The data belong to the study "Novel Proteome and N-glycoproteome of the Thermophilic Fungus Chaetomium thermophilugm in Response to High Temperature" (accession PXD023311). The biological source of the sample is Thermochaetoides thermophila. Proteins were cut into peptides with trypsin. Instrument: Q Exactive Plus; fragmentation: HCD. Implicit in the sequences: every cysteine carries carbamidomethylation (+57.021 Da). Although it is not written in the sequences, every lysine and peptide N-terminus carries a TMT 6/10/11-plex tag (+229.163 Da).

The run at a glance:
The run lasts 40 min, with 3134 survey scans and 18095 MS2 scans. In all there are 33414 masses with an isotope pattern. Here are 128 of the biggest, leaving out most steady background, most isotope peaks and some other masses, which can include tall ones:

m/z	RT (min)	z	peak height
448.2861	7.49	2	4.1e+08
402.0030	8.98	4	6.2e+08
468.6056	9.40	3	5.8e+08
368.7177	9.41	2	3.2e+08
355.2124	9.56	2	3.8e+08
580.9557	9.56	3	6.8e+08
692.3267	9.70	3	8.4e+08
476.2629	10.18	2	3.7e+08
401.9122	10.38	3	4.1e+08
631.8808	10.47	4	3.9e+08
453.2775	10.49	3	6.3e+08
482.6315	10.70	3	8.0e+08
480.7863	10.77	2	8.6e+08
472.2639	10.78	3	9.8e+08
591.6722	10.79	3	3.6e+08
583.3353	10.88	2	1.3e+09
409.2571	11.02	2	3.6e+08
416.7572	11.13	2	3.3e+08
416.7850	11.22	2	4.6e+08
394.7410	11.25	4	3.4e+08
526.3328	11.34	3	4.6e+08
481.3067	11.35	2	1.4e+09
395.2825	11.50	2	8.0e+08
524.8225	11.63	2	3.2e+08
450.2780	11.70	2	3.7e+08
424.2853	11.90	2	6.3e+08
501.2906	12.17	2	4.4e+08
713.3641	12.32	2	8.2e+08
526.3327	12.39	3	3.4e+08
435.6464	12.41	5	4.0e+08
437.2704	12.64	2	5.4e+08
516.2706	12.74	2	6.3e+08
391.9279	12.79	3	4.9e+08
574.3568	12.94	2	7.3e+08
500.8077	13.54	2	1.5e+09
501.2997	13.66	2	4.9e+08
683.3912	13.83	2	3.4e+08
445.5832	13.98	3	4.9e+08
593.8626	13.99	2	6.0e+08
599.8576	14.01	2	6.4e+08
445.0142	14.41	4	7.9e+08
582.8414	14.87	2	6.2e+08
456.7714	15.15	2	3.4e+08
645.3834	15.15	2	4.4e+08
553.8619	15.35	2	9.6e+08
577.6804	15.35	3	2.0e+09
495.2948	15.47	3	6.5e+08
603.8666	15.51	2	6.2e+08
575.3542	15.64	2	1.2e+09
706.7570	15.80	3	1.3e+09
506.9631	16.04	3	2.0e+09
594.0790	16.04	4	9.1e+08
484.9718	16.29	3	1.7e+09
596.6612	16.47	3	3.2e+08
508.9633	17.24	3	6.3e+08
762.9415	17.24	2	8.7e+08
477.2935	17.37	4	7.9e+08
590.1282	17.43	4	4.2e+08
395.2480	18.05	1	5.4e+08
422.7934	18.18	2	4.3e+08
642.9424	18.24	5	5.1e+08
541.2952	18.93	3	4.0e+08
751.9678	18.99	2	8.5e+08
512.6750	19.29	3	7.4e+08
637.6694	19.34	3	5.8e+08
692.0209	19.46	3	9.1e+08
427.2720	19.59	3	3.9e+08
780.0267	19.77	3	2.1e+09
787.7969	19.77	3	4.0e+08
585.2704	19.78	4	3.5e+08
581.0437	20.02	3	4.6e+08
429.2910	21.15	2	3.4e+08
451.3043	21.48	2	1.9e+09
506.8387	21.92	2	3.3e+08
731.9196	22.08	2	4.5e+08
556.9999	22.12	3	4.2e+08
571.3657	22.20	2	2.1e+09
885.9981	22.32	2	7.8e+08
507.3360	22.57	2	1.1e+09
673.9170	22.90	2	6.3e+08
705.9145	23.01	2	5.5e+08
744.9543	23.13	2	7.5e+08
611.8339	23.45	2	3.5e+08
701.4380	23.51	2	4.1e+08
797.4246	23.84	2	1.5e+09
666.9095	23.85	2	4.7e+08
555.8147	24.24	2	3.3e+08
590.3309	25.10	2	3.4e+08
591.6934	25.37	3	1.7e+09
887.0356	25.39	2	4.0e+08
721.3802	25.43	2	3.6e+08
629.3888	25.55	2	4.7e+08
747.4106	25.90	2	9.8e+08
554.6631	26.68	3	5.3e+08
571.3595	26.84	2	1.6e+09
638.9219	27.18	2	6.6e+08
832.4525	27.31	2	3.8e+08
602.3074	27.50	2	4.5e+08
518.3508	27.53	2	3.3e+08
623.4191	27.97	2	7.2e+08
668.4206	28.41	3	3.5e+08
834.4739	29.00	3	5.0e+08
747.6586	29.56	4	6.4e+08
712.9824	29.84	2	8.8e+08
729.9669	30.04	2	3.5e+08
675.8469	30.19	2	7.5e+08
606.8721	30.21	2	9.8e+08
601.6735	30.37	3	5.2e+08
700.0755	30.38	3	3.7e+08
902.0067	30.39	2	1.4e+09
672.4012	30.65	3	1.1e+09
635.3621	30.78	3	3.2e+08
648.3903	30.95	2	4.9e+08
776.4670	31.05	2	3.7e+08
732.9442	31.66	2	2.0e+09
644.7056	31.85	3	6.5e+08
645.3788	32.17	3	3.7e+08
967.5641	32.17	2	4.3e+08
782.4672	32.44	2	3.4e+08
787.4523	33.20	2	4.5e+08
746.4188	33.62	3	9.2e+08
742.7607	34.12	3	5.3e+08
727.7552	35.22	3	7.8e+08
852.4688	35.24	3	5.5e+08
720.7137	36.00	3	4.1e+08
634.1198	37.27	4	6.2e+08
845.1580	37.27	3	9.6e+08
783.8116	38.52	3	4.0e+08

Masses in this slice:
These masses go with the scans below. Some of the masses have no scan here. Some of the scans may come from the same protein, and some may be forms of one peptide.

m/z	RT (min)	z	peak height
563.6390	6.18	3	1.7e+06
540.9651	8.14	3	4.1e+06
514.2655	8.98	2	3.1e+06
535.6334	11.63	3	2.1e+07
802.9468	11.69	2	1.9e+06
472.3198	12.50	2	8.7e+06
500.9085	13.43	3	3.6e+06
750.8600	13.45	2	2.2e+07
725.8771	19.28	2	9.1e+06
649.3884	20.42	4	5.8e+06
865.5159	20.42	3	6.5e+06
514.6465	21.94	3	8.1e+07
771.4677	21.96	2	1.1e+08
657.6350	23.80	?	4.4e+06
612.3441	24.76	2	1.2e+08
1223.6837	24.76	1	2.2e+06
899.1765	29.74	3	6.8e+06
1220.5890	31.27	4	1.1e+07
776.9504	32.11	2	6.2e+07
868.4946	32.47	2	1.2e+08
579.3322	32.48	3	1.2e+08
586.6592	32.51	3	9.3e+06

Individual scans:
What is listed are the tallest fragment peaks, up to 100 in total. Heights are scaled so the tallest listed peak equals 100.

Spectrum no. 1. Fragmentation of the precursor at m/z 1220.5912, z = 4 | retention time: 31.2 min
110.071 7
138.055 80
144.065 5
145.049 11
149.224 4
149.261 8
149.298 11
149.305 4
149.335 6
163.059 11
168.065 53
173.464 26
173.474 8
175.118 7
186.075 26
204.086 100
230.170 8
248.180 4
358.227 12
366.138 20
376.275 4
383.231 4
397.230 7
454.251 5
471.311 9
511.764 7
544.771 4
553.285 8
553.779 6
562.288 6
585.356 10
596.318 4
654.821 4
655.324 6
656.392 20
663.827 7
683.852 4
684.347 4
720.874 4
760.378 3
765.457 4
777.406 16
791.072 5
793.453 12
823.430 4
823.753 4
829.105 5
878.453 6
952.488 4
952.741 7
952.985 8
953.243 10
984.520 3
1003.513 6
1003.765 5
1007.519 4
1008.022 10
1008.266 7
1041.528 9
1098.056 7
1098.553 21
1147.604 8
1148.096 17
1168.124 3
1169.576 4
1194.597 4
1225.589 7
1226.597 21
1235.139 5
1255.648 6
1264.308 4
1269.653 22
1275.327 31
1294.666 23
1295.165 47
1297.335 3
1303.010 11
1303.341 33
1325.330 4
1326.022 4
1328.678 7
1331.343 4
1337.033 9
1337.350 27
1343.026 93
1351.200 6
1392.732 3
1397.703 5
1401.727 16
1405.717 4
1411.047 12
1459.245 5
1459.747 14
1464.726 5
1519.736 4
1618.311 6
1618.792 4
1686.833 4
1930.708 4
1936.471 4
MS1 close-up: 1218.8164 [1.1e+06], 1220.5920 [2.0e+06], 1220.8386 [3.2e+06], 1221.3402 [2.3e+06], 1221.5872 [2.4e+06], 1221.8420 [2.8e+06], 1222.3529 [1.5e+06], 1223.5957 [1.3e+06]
Proposed sequence: QLNAHN[Glycan:HexNAc2Hex4]DTIFFVNNRPFQVIGAGYTPNMFLR as its M+1 isotope (high)
Peak identities: 110.071 is Imm-H | 138.055 is HexNAc fragment oxonium | 144.065 is HexNAc fragment oxonium | 168.065 is HexNAc-2H2O oxonium | 175.118 is y1 | 186.075 is HexNAc-H2O oxonium | 204.086 is HexNAc oxonium | 230.170 is cleaved tag | 358.227 is b1 | 366.138 is HexHexNAc oxonium | 397.230 is b5++ | 454.251 is b6++ | 471.311 is b2 | 511.764 is b7++ | 553.285 is b8-H2O++ | 553.779 is b8-NH3++ | 562.288 is b8++ | 585.356 is b3 | 656.392 is b4 | 683.852 is b10-NH3++ | 760.378 is y6-NH3 | 765.457 is a5 | 777.406 is y6 | 793.453 is b5 | 829.105 is b19+++ | 878.453 is y7 | 1007.519 is b15++ | 1008.022 is b15++ iso1 | 1041.528 is y8 | 1098.056 is y19++ | 1098.553 is y9 | 1147.604 is y20++ | 1148.096 is y20++ iso1 | 1169.576 is y10 | 1226.597 is y11 | 1275.327 is Y0+++ | 1294.666 is y22++ | 1295.165 is y22++ iso1 | 1343.026 is Y1+++ | 1351.200 is y23++ | 1392.732 is y24-H2O++ | 1401.727 is y24++ | 1459.245 is y25++ | 1459.747 is y25++ iso1 | 1464.726 is Y3+++ | 1686.833 is b28-NH3++

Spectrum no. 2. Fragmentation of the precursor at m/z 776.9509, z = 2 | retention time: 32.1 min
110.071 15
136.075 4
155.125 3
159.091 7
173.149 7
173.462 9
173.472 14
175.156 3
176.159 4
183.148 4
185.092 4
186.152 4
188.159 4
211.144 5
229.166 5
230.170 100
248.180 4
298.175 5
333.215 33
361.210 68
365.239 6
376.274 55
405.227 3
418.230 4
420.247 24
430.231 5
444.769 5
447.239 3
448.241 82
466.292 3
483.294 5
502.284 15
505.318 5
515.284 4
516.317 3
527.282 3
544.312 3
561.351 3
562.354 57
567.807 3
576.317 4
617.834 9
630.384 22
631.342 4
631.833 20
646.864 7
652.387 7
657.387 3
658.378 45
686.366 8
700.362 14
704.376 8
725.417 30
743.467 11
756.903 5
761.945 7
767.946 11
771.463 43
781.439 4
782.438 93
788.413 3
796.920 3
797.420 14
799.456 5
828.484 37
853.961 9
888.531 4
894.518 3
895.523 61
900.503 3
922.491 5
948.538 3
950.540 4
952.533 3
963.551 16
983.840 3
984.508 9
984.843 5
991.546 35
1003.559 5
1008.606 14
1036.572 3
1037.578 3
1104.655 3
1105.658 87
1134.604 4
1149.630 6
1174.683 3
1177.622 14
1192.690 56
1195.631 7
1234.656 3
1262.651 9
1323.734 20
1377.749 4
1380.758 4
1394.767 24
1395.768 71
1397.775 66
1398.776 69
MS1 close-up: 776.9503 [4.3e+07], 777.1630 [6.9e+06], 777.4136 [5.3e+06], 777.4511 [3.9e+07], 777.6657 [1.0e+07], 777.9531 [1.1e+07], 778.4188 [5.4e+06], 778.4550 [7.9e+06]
Proposed sequence: MSPILGYWK (very high)
Peak identities: 136.075 is Imm-Y | 159.091 is Imm-W | 183.148 is int. PI-CO | 185.092 is int. SP | 211.144 is int. PI | 230.170 is cleaved tag | 298.175 is int. SPI | 333.215 is a1 | 361.210 is b1 | 376.274 is y1 | 420.247 is a2 | 430.231 is b2-H2O | 448.241 is b2 | 527.282 is b3-H2O | 544.312 is int. PILGY | 562.354 is y2 | 630.384 is a4 | 658.378 is b4 | 725.417 is y3 | 743.467 is a5 | 767.946 is precursor-H2O++ | 771.463 is b5 | 782.438 is y4 | 828.484 is b6 | 895.523 is y5 | 963.551 is a7 | 991.546 is b7 | 1008.606 is y6 | 1105.658 is y7 | 1149.630 is a8 | 1174.683 is y8-H2O | 1177.622 is b8 | 1192.690 is y8

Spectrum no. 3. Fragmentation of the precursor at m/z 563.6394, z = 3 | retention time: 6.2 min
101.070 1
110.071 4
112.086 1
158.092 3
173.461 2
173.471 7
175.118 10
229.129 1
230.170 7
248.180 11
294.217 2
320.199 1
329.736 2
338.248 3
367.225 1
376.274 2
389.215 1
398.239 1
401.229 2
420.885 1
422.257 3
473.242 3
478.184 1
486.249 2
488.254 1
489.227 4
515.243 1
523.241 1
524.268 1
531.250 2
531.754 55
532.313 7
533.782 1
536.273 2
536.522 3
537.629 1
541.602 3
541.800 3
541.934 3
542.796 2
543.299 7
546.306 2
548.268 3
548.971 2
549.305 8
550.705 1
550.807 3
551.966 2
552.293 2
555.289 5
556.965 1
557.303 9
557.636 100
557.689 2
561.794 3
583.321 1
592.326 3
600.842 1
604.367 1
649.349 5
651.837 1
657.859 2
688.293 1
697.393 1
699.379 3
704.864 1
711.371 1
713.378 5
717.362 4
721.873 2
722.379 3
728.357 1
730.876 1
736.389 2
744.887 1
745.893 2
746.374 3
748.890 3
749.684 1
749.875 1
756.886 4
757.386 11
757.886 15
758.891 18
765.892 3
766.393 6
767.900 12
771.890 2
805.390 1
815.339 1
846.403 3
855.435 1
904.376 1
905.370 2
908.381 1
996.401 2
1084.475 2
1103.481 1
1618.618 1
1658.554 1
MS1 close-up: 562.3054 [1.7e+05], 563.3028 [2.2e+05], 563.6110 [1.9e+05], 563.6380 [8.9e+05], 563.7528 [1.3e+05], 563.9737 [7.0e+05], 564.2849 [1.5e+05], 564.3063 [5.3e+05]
Proposed sequence: no confident match

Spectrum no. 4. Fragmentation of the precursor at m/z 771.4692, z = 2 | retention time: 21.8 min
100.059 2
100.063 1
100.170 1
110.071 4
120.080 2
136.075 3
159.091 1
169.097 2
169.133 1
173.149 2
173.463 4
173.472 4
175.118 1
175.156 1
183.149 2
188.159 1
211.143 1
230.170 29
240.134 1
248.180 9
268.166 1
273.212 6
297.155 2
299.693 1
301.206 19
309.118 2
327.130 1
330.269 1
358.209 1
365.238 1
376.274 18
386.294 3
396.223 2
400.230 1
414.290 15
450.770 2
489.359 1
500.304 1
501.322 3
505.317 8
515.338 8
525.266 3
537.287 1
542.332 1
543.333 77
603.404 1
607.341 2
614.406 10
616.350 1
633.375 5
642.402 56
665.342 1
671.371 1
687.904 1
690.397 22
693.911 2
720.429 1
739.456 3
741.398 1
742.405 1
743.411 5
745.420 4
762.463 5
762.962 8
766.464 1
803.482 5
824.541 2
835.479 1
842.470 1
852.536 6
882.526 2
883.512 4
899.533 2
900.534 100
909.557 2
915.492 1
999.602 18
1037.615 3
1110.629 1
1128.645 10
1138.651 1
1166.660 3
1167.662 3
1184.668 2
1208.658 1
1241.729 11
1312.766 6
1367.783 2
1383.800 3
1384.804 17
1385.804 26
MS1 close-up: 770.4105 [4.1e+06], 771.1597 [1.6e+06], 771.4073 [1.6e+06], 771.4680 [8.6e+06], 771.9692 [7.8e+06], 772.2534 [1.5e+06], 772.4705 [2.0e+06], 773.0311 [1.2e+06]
Proposed sequence: ALEVPIGQEK (very high)
Peak identities: 183.149 is int. PI-CO | 211.143 is int. PI | 230.170 is cleaved tag | 268.166 is int. PIG | 273.212 is a1 | 301.206 is b1 | 376.274 is y1 | 386.294 is a2 | 396.223 is int. PIGQ | 414.290 is b2 | 450.770 is y6++ | 500.304 is y7++ | 505.317 is y2 | 515.338 is a3 | 525.266 is int. PIGQE | 543.333 is b3 | 614.406 is a4 | 616.350 is y3-NH3 | 633.375 is y3 | 642.402 is b4 | 690.397 is y4 | 739.456 is b5 | 762.463 is precursor-H2O++ | 762.962 is precursor-H2O++ iso1 | 803.482 is y5 | 824.541 is a6 | 852.536 is b6 | 882.526 is y6-H2O | 883.512 is y6-NH3 | 900.534 is y6 | 909.557 is b7 | 999.602 is y7 | 1037.615 is b8 | 1110.629 is y8-H2O | 1128.645 is y8 | 1166.660 is b9 | 1167.662 is b9 iso1 | 1241.729 is y9

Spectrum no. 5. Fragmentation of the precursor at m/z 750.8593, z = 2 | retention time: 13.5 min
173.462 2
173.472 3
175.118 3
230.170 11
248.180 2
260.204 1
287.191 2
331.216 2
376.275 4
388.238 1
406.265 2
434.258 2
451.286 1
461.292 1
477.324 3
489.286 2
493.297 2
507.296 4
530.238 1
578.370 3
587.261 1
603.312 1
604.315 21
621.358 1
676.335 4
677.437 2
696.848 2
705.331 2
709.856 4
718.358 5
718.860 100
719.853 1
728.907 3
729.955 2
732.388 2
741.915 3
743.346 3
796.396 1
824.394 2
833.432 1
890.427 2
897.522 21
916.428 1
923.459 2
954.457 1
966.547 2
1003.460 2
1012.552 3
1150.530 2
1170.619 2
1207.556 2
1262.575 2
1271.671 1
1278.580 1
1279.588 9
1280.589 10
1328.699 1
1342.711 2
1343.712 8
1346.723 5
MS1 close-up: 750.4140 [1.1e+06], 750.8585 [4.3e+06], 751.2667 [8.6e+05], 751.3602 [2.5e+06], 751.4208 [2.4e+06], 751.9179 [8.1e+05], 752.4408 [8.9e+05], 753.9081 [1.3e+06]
Proposed sequence: GFSM[Oxidation]QTGPSGMR (high)
Peak identities: 175.118 is y1 | 230.170 is cleaved tag | 287.191 is b1 | 406.265 is a2 | 434.258 is b2 | 493.297 is a3 | 530.238 is y5-NH3 | 587.261 is y6-NH3 | 705.331 is y7 | 718.860 is precursor-CH4SO++ | 732.388 is b5-CH4SO | 833.432 is b6-CH4SO | 916.428 is y9-CH4SO | 954.457 is b7 | 1003.460 is y10-CH4SO | 1150.530 is y11-CH4SO

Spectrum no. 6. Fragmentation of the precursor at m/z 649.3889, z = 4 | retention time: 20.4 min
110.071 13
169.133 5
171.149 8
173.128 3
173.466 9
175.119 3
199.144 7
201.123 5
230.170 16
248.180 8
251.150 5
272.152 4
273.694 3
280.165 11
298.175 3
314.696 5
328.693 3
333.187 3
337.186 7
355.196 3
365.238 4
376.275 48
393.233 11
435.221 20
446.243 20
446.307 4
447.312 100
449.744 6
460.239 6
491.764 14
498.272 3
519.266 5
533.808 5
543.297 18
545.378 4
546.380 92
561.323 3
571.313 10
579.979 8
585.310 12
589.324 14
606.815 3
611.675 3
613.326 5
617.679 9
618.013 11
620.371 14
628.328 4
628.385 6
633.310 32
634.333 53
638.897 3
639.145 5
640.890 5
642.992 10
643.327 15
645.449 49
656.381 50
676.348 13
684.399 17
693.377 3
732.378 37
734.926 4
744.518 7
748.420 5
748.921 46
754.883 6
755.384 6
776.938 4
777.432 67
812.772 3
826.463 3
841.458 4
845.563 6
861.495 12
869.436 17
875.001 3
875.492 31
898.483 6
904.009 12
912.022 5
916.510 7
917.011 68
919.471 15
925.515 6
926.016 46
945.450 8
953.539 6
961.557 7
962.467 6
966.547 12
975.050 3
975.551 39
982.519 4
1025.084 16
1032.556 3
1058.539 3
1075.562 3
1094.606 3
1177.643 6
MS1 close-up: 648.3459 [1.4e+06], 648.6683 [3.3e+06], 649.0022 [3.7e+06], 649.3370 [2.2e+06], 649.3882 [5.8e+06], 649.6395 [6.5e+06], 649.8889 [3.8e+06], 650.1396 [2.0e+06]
Proposed sequence: SEPIPEKQEGPVTVVVAK (very high)
Peak identities: 171.149 is int. VV-CO | 173.128 is int. VT-CO | 199.144 is int. VV | 201.123 is int. VT | 230.170 is cleaved tag | 273.694 is y3++ | 280.165 is int. PVT-H2O | 298.175 is int. PVT | 355.196 is int. GPVT | 376.275 is y1 | 446.243 is b2 | 447.312 is y2 | 543.297 is b3 | 546.380 is y3 | 620.371 is b7++ | 628.385 is a4 | 645.449 is y4 | 656.381 is b4 | 684.399 is b8++ | 744.518 is y5 | 748.921 is b9++ | 777.432 is b10++ | 841.458 is int. PEKQE | 845.563 is y6 | 875.492 is b12++ | 898.483 is int. PEKQEG | 917.011 is b13-H2O++ | 926.016 is b13++ | 966.547 is b14-H2O++ | 975.551 is b14++ | 1025.084 is b15++

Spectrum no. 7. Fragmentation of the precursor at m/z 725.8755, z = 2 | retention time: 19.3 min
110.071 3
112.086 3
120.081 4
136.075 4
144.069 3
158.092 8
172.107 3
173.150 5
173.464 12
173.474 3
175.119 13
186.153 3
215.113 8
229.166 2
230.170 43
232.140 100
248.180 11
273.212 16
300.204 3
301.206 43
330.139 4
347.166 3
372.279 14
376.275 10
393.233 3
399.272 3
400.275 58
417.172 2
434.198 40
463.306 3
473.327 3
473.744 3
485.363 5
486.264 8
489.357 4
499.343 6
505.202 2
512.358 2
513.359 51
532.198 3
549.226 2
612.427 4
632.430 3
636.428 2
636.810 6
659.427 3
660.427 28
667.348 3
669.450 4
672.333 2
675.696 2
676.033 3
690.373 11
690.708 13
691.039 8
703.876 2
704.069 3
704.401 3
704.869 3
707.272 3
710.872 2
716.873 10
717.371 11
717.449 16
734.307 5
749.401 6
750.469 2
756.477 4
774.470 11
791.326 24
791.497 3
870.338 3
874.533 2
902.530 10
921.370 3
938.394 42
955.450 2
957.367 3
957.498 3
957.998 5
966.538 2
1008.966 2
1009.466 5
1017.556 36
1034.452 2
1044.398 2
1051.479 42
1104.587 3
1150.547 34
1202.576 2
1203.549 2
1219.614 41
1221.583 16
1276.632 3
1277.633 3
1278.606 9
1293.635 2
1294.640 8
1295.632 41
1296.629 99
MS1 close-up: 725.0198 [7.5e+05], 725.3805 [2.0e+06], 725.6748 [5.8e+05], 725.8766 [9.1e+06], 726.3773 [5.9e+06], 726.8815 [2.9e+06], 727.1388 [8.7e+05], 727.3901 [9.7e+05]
Proposed sequence: AVIFGGQDSDGR (very high)
Peak identities: 112.086 is Imm-R-NH3 | 120.081 is Imm-F | 158.092 is y1-NH3 | 175.119 is y1 | 215.113 is y2-NH3 | 230.170 is cleaved tag | 232.140 is y2 | 273.212 is a1 | 301.206 is b1 | 330.139 is y3-NH3 | 347.166 is y3 | 372.279 is a2 | 400.275 is b2 | 417.172 is y4-NH3 | 434.198 is y4 | 485.363 is a3 | 513.359 is b3 | 532.198 is y5-NH3 | 549.226 is y5 | 632.430 is a4 | 660.427 is b4 | 716.873 is precursor-H2O++ | 717.371 is precursor-H2O++ iso1 | 717.449 is b5 | 734.307 is y7 | 774.470 is b6 | 791.326 is y8 | 874.533 is a7 | 902.530 is b7 | 921.370 is y9-NH3 | 938.394 is y9 | 1017.556 is b8 | 1034.452 is y10-NH3 | 1051.479 is y10 | 1104.587 is b9 | 1150.547 is y11 | 1219.614 is b10 | 1276.632 is b11 | 1277.633 is b11 iso1

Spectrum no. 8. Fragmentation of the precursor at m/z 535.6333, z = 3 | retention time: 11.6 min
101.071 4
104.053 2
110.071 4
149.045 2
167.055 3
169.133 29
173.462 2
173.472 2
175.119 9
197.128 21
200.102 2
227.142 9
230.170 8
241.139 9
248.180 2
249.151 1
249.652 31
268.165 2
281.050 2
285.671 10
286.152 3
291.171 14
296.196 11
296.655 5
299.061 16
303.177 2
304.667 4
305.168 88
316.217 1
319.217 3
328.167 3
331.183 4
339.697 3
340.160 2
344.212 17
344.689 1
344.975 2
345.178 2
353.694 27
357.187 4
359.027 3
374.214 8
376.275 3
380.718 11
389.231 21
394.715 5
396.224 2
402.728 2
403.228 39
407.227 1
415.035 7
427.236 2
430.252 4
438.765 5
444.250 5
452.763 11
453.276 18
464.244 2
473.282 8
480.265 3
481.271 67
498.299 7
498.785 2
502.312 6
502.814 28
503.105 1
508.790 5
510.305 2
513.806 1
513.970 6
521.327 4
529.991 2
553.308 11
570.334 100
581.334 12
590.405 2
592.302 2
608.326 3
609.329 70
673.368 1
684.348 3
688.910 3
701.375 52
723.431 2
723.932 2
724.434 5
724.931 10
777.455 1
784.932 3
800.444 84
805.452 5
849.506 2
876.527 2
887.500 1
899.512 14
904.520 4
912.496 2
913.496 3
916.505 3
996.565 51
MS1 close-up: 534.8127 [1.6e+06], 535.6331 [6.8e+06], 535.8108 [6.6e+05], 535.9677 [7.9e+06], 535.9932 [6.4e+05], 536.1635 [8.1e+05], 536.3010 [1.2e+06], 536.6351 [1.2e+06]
Proposed sequence: NHQPVVMPVAQR (very high)
Peak identities: 101.071 is Imm-Q | 104.053 is Imm-M | 110.071 is Imm-H | 169.133 is int. PV-CO | 175.119 is y1 | 197.128 is int. PV | 200.102 is int. AQ | 230.170 is cleaved tag | 241.139 is b2++ | 268.165 is int. PVA | 285.671 is y5++ | 286.152 is y2-NH3 | 296.196 is int. PVV | 296.655 is b3-NH3++ | 303.177 is y2 | 305.168 is b3++ | 316.217 is a1 | 328.167 is int. VMP | 344.212 is b1 | 344.689 is b4-H2O++ | 345.178 is b4-NH3++ | 353.694 is b4++ | 357.187 is y3-NH3 | 374.214 is y3 | 394.715 is b5-NH3++ | 396.224 is int. PVAQ | 403.228 is b5++ | 427.236 is int. PVVM | 444.250 is b6-NH3++ | 452.763 is b6++ | 453.276 is a2 | 464.244 is b2-NH3 | 473.282 is y4 | 481.271 is b2 | 498.785 is y9++ | 553.308 is y5-NH3 | 570.334 is y5 | 581.334 is a3 | 592.302 is b3-NH3 | 609.329 is b3 | 684.348 is y6-NH3 | 701.375 is y6 | 777.455 is a5 | 800.444 is y7 | 805.452 is b5 | 876.527 is a6 | 887.500 is b6-NH3 | 899.512 is y8 | 904.520 is b6 | 996.565 is y9

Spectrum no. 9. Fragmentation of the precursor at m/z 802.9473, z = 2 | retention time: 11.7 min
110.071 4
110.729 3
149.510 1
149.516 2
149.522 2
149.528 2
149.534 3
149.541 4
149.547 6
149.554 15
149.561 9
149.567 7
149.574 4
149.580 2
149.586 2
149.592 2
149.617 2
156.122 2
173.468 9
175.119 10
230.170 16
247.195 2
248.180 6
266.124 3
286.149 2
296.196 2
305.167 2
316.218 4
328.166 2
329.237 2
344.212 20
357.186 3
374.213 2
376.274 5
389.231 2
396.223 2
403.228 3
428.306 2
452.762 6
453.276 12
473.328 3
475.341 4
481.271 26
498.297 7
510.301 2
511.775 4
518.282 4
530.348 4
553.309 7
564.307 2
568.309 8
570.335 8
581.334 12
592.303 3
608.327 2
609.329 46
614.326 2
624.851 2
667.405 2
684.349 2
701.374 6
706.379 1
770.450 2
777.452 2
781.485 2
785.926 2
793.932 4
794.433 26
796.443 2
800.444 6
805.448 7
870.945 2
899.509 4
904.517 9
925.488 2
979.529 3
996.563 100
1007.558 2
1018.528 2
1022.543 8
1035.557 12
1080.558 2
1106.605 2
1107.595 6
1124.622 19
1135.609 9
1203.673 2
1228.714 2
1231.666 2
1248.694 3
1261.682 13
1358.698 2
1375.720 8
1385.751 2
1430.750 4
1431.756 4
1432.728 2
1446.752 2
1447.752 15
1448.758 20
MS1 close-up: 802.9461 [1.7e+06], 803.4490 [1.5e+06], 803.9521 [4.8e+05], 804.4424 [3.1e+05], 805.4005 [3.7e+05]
The same neutral mass as scan 8, at another charge and at about the same time. The peaks in common include that scan's b6++, y1, y3, y5, y6, y7, y8 and y9.
Proposed sequence: NHQPVVMPVAQR (very high)
Peak identities: 110.071 is Imm-H | 175.119 is y1 | 230.170 is cleaved tag | 266.124 is int. HQ | 286.149 is y2-NH3 | 296.196 is int. PVV | 316.218 is a1 | 328.166 is int. VMP | 344.212 is b1 | 357.186 is y3-NH3 | 374.213 is y3 | 396.223 is int. PVAQ | 452.762 is b6++ | 453.276 is a2 | 481.271 is b2 | 518.282 is b7++ | 553.309 is y5-NH3 | 570.335 is y5 | 581.334 is a3 | 592.303 is b3-NH3 | 609.329 is b3 | 684.349 is y6-NH3 | 701.374 is y6 | 706.379 is b4 | 777.452 is a5 | 794.433 is precursor-NH3++ | 800.444 is y7 | 805.448 is b5 | 899.509 is y8 | 904.517 is b6 | 979.529 is y9-NH3 | 996.563 is y9 | 1007.558 is a7 | 1018.528 is b7-NH3 | 1035.557 is b7 | 1107.595 is y10-NH3 | 1124.622 is y10 | 1261.682 is y11

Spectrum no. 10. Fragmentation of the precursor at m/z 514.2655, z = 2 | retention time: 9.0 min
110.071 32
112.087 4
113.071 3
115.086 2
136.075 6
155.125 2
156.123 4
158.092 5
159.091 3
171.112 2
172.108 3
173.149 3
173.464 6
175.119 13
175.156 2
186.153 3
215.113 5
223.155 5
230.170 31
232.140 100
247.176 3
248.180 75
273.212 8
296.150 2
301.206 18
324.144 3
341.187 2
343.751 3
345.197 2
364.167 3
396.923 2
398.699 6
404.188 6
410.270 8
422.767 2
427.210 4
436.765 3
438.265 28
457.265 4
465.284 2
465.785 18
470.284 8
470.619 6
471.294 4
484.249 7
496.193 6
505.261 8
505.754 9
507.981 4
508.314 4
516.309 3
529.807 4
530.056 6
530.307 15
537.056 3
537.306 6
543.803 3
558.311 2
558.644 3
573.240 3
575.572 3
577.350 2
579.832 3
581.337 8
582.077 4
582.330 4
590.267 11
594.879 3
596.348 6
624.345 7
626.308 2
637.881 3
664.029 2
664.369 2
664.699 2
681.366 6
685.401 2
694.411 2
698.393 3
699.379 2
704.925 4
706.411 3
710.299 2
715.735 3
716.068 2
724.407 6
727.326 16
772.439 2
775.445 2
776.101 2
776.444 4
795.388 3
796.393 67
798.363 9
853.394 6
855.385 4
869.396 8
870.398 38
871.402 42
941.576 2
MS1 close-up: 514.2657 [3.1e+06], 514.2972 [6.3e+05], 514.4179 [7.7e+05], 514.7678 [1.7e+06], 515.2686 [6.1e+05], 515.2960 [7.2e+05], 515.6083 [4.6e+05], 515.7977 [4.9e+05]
Proposed sequence: AHWGDGR (very high)
Peak identities: 110.071 is Imm-H | 112.087 is Imm-R-NH3 | 158.092 is y1-NH3 | 159.091 is Imm-W | 175.119 is y1 | 215.113 is y2-NH3 | 230.170 is cleaved tag | 232.140 is y2 | 273.212 is a1 | 296.150 is int. HW-CO | 301.206 is b1 | 324.144 is int. HW | 341.187 is b4++ | 364.167 is y6++ | 398.699 is b5++ | 404.188 is y4 | 410.270 is a2 | 427.210 is b6++ | 438.265 is b2 | 496.193 is int. HWGD | 505.261 is precursor-H2O++ | 505.754 is precursor-NH3++ | 573.240 is y5-NH3 | 590.267 is y5 | 596.348 is a3 | 624.345 is b3 | 681.366 is b4 | 710.299 is y6-NH3 | 727.326 is y6 | 796.393 is b5

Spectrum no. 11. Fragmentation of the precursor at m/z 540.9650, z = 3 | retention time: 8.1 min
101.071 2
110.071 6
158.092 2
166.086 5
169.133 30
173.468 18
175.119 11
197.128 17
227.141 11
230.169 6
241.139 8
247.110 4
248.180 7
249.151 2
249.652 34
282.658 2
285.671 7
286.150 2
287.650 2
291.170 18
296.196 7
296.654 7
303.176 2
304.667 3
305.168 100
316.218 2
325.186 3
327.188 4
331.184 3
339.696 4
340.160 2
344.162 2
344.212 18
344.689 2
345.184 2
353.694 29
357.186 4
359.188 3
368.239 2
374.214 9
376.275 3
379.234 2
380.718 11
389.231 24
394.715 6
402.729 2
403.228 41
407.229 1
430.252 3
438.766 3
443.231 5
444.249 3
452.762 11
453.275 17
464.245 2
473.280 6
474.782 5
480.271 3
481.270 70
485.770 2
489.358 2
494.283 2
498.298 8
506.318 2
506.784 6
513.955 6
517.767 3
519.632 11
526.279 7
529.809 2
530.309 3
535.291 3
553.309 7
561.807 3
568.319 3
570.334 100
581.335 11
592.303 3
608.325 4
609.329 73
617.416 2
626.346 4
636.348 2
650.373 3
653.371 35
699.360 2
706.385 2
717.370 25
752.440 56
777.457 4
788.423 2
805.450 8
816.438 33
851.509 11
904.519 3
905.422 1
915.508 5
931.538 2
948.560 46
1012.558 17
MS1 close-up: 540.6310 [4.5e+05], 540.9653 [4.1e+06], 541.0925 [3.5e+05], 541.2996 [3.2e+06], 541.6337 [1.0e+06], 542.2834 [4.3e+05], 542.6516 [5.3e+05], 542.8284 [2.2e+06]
Compared with scan 9, this peptide measures about 15.99 Da heavier. The peaks in common include that scan's b3, b4, b5, b6, b6++, y1, y3 and y5. Moved by the same mass, divided by the ion's charge: scan 9's b7++ to 526.279, y6 to 717.370, y7 to 816.438, y8 to 915.508, y9 to 1012.558.
Proposed sequence: NHQPVVM[Oxidation]PVAQR (very high)
Peak identities: 101.071 is Imm-Q | 110.071 is Imm-H | 158.092 is y1-NH3 | 169.133 is int. PV-CO | 175.119 is y1 | 197.128 is int. PV | 230.169 is cleaved tag | 241.139 is b2++ | 247.110 is int. VM[Oxidation] | 285.671 is y5++ | 286.150 is y2-NH3 | 296.196 is int. PVV | 296.654 is b3-NH3++ | 303.176 is y2 | 305.168 is b3++ | 316.218 is a1 | 325.186 is int. QPV | 327.188 is y6-CH4SO++ | 344.162 is int. VM[Oxidation]P | 344.212 is b1 | 344.689 is b4-H2O++ | 345.184 is b4-NH3++ | 353.694 is b4++ | 357.186 is y3-NH3 | 359.188 is y6++ | 374.214 is y3 | 394.715 is b5-NH3++ | 403.228 is b5++ | 443.231 is int. PVVM[Oxidation] | 444.249 is b6-NH3++ | 452.762 is b6++ | 453.275 is a2 | 464.245 is b2-NH3 | 473.280 is y4 | 474.782 is y9-CH4SO++ | 481.270 is b2 | 506.784 is y9++ | 517.767 is b7-NH3++ | 519.632 is precursor-CH4SO+++ | 526.279 is b7++ | 535.291 is precursor-NH3+++ | 553.309 is y5-NH3 | 570.334 is y5 | 581.335 is a3 | 592.303 is b3-NH3 | 609.329 is b3 | 653.371 is y6-CH4SO | 706.385 is b4 | 717.370 is y6 | 752.440 is y7-CH4SO | 777.457 is a5 | 788.423 is b5-NH3 | 805.450 is b5 | 816.438 is y7 | 851.509 is y8-CH4SO | 904.519 is b6 | 915.508 is y8 | 948.560 is y9-CH4SO | 1012.558 is y9

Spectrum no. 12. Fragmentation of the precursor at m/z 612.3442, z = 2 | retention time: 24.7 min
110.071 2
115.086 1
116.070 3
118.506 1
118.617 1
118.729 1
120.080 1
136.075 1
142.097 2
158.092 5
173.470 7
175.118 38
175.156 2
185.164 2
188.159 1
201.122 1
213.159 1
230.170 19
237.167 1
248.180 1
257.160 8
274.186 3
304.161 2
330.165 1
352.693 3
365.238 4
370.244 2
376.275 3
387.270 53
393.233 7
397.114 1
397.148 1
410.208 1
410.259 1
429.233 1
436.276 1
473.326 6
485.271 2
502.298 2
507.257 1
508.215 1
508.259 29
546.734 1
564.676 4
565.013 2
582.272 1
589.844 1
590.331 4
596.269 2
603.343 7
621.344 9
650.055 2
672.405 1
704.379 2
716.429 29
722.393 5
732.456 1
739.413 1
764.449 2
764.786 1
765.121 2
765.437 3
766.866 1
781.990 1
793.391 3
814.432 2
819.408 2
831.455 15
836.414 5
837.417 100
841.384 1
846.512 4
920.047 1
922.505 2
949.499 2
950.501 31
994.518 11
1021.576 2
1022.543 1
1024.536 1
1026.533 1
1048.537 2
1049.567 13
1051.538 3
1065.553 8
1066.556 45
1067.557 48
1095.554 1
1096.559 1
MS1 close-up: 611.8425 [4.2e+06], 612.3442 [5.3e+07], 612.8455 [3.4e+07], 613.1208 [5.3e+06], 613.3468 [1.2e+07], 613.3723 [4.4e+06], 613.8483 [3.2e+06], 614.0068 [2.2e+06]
Proposed sequence: YDITDIVR (very high)
Peak identities: 136.075 is Imm-Y | 158.092 is y1-NH3 | 175.118 is y1 | 185.164 is int. IV-CO | 213.159 is int. IV | 230.170 is cleaved tag | 257.160 is y2-NH3 | 274.186 is y2 | 330.165 is int. DIT | 365.238 is a1 | 370.244 is y3-NH3 | 387.270 is y3 | 393.233 is b1 | 429.233 is int. TDIV | 485.271 is y4-NH3 | 502.298 is y4 | 508.259 is b2 | 603.343 is y5 | 621.344 is b3 | 704.379 is b4-H2O | 716.429 is y6 | 722.393 is b4 | 814.432 is y7-NH3 | 819.408 is b5-H2O | 831.455 is y7 | 837.417 is b5 | 922.505 is a6 | 950.501 is b6 | 1021.576 is a7 | 1049.567 is b7

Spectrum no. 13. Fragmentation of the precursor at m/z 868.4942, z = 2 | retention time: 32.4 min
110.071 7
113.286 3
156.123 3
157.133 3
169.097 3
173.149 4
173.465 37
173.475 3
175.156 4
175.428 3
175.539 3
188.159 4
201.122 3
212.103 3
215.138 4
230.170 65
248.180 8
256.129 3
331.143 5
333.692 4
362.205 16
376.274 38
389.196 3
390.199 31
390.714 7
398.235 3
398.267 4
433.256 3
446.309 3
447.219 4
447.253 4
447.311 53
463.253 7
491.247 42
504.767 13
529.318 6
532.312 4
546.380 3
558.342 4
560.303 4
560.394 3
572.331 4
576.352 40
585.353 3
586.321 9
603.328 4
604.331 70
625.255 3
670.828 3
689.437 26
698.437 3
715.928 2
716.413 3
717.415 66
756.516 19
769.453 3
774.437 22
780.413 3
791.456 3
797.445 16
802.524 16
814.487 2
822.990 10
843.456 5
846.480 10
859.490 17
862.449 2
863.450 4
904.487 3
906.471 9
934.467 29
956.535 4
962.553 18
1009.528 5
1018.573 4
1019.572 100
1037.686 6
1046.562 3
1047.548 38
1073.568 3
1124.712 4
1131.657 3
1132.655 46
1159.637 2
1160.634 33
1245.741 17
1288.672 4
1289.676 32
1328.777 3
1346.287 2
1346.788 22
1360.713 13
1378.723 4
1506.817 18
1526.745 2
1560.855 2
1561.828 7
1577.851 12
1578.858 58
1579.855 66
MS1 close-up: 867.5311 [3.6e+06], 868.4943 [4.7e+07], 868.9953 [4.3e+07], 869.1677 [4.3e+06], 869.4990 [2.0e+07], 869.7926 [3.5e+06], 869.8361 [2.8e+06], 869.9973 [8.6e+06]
Proposed sequence: CTLIGCLIEAK (very high)
Peak identities: 215.138 is int. TL | 230.170 is cleaved tag | 331.143 is int. IGC | 362.205 is a1 | 376.274 is y1 | 390.199 is b1 | 447.311 is y2 | 463.253 is a2 | 491.247 is b2 | 558.342 is y3-H2O | 576.352 is y3 | 586.321 is b3-H2O | 604.331 is b3 | 689.437 is y4 | 717.415 is b4 | 774.437 is b5 | 802.524 is y5 | 859.490 is precursor-H2O++ | 906.471 is a6 | 934.467 is b6 | 962.553 is y6 | 1019.572 is y7 | 1047.548 is b7 | 1132.655 is y8 | 1160.634 is b8 | 1245.741 is y9 | 1289.676 is b9 | 1328.777 is y10-H2O | 1346.788 is y10 | 1360.713 is b10

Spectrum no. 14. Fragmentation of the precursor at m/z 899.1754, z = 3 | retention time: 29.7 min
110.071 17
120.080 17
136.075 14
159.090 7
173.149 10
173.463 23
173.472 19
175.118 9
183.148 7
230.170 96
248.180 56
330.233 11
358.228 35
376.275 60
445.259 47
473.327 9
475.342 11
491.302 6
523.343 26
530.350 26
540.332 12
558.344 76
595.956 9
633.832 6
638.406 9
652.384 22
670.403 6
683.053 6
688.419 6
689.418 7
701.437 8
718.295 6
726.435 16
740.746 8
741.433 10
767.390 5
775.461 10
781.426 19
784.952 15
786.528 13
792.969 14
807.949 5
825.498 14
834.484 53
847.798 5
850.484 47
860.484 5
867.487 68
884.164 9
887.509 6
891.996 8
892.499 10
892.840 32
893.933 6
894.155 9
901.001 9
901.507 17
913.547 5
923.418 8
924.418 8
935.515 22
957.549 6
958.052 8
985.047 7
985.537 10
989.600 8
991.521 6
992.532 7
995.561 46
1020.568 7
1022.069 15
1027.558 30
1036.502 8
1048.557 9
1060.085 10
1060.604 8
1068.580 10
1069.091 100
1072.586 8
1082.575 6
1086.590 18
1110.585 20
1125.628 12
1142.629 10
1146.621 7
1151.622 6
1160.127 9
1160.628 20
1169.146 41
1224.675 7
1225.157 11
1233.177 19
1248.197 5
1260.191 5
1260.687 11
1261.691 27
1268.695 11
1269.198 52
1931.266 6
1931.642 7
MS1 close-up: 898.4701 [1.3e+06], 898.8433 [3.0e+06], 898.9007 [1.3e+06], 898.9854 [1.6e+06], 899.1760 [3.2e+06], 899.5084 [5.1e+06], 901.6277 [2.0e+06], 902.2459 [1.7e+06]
Proposed sequence: QSLPAVSDVTKDTLEEFK as its M+1 isotope (very high)
Peak identities: 120.080 is Imm-F | 230.170 is cleaved tag | 330.233 is a1 | 358.228 is b1 | 376.275 is y1 | 445.259 is b2 | 523.343 is y2 | 530.350 is a3 | 540.332 is b3-H2O | 558.344 is b3 | 652.384 is y3 | 726.435 is b5 | 781.426 is y4 | 784.952 is y9++ | 792.969 is b11++ | 825.498 is b6 | 834.484 is y10++ | 850.484 is b12++ | 891.996 is y11++ | 892.499 is b13-NH3++ | 892.840 is precursor-H2O+++ | 901.001 is b13++ | 901.507 is b13++ iso1 | 935.515 is y12++ | 957.549 is b14++ | 958.052 is b14++ iso1 | 985.047 is y13++ | 995.561 is y6 | 1020.568 is y14++ | 1022.069 is b15++ | 1027.558 is b8 | 1060.085 is y15-H2O++ | 1069.091 is y15++ | 1086.590 is b16++ | 1110.585 is y7 | 1125.628 is y16++ | 1160.127 is b17++ | 1160.628 is y17-NH3++ | 1169.146 is y17++

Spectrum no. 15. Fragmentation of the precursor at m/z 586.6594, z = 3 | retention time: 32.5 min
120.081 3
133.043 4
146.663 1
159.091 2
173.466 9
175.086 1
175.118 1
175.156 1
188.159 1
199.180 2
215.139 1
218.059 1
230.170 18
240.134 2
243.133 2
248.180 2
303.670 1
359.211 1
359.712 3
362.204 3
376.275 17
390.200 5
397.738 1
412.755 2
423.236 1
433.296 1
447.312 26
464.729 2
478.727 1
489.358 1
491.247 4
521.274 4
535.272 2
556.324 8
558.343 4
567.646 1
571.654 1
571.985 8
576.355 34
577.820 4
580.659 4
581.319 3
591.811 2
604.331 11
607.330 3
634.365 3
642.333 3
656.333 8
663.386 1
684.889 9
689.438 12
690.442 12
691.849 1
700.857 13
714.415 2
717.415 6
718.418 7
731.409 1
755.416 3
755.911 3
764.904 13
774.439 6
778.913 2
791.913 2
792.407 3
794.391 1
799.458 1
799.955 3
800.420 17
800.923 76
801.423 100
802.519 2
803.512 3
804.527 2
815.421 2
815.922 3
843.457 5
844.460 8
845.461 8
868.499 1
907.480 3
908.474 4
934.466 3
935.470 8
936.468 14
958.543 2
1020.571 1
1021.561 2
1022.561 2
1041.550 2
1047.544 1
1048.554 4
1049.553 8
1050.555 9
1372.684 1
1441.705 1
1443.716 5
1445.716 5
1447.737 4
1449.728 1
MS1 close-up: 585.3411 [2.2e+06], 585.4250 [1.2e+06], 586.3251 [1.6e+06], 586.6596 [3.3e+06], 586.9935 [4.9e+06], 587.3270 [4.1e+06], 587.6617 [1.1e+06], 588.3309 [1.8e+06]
Compared with scan 13, the neutral mass is about 21.98 Da heavier. The peaks in common include scan 13's b2, b3, b4, b5, b6, b7, y1 and y2. Moved by the same mass: scan 13's y7 to 1041.550.
Proposed sequence: CTLIGCLIEAK with a sodium ion in place of a proton (+21.982 Da) (unlocalised) (high)
Peak identities: 133.043 is Imm-C(cam) | 230.170 is cleaved tag | 362.204 is a1 | 376.275 is y1 | 390.200 is b1 | 412.755 is y5++ | 447.312 is y2 | 491.247 is b2 | 577.820 is y8++ | 580.659 is precursor-H2O+++ | 604.331 is b3 | 634.365 is y9++ | 684.889 is y10++ | 717.415 is b4 | 774.439 is b5 | 934.466 is b6 | 1041.550 is y7 | 1047.544 is b7

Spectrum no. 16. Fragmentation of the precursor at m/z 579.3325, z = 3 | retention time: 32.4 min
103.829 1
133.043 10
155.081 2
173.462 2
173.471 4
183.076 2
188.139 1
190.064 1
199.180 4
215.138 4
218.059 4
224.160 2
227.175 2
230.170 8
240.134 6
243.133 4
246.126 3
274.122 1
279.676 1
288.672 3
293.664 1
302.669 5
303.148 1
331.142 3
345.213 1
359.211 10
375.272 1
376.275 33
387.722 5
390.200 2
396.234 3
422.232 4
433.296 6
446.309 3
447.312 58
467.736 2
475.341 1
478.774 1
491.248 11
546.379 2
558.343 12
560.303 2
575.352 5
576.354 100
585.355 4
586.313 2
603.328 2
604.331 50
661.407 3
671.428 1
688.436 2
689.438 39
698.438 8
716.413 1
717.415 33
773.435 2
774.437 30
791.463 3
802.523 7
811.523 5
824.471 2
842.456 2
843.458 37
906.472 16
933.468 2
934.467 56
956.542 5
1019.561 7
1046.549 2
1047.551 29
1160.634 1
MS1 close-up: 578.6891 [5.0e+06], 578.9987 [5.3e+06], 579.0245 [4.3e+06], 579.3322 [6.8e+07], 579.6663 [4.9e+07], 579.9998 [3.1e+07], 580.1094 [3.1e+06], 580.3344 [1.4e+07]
Same neutral mass as scan 13, at another charge and at about the same time. The peaks in common include scan 13's b6, b7, b8, y1, y2, y3, y4 and y5.
Proposed sequence: CTLIGCLIEAK (very high)
Peak identities: 133.043 is Imm-C(cam) | 190.064 is int. GC-CO | 199.180 is int. LI-CO | 215.138 is int. TL | 218.059 is int. GC | 224.160 is y2++ | 227.175 is int. LI | 230.170 is cleaved tag | 243.133 is int. IE | 246.126 is int. CL-CO | 274.122 is int. CL | 279.676 is y3-H2O++ | 331.142 is int. IGC | 376.275 is y1 | 390.200 is b1 | 447.312 is y2 | 491.248 is b2 | 558.343 is y3-H2O | 576.354 is y3 | 604.331 is b3 | 671.428 is y4-H2O | 689.438 is y4 | 717.415 is b4 | 774.437 is b5 | 802.523 is y5 | 906.472 is a6 | 934.467 is b6 | 1019.561 is a7 | 1047.551 is b7 | 1160.634 is b8

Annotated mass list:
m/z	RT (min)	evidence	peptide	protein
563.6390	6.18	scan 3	no label	-
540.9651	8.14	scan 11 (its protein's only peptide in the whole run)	NHQPVVM[Oxidation]PVAQR	Uncharacterized protein (G0SFS4) (rests on one peptide)
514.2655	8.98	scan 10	AHWGDGR	Hydrolase-like protein (G0SB94)
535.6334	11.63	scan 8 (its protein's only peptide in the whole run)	NHQPVVMPVAQR	Uncharacterized protein (G0SFS4) (rests on one peptide)
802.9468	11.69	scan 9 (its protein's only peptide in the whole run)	NHQPVVMPVAQR	Uncharacterized protein (G0SFS4) (rests on one peptide)
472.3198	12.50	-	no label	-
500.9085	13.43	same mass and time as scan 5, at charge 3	GFSM[Oxidation]QTGPSGMR	Hydrolase-like protein (G0SB94)
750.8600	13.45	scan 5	GFSM[Oxidation]QTGPSGMR	Hydrolase-like protein (G0SB94)
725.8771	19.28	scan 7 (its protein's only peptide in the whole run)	AVIFGGQDSDGR	Uncharacterized protein (G0S2V6) (rests on one peptide)
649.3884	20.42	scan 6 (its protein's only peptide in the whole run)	SEPIPEKQEGPVTVVVAK	Protein disulfide-isomerase (G0SGS2) (rests on one peptide)
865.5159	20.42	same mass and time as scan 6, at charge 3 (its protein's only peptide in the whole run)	SEPIPEKQEGPVTVVVAK	Protein disulfide-isomerase (G0SGS2) (rests on one peptide)
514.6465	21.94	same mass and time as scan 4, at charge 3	ALEVPIGQEK	Hydrolase-like protein (G0SB94)
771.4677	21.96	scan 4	ALEVPIGQEK	Hydrolase-like protein (G0SB94)
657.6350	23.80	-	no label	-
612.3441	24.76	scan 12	YDITDIVR	Hydrolase-like protein (G0SB94)
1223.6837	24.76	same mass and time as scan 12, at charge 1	YDITDIVR	Hydrolase-like protein (G0SB94)
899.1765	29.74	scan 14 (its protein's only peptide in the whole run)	QSLPAVSDVTKDTLEEFK as its M+1 isotope	Protein disulfide-isomerase (G0SGS2) (rests on one peptide)
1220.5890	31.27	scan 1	QLNAHN[Glycan:HexNAc2Hex4]DTIFFVNNRPFQVIGAGYTPNMFLR as its M+1 isotope	Hydrolase-like protein (G0SB94)
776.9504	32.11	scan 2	MSPILGYWK	Glutathione S-transferase class-mu 26 kDa isozyme (P08515)
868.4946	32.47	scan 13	CTLIGCLIEAK	Hydrolase-like protein (G0SB94)
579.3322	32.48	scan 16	CTLIGCLIEAK	Hydrolase-like protein (G0SB94)
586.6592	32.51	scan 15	CTLIGCLIEAK, carrying a sodium ion in place of a proton (+21.982 Da) at an undetermined site	Hydrolase-like protein (G0SB94)

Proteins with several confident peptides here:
- Scans 1, 4, 5, 10, 12, 13, 15 and 16: 6 peptides of Hydrolase-like protein (CTHT_0049390, G0SB94, Chaetomium thermophilum). These scans cover residues 70-80, 156-163, 331-361, 496-507, 623-629 and 696-705 of its 897 residues.
- Scans 6 and 14: 2 peptides of Protein disulfide-isomerase (CTHT_0067360, G0SGS2, Chaetomium thermophilum). These scans cover residues 125-142 and 346-363 of its 519 residues.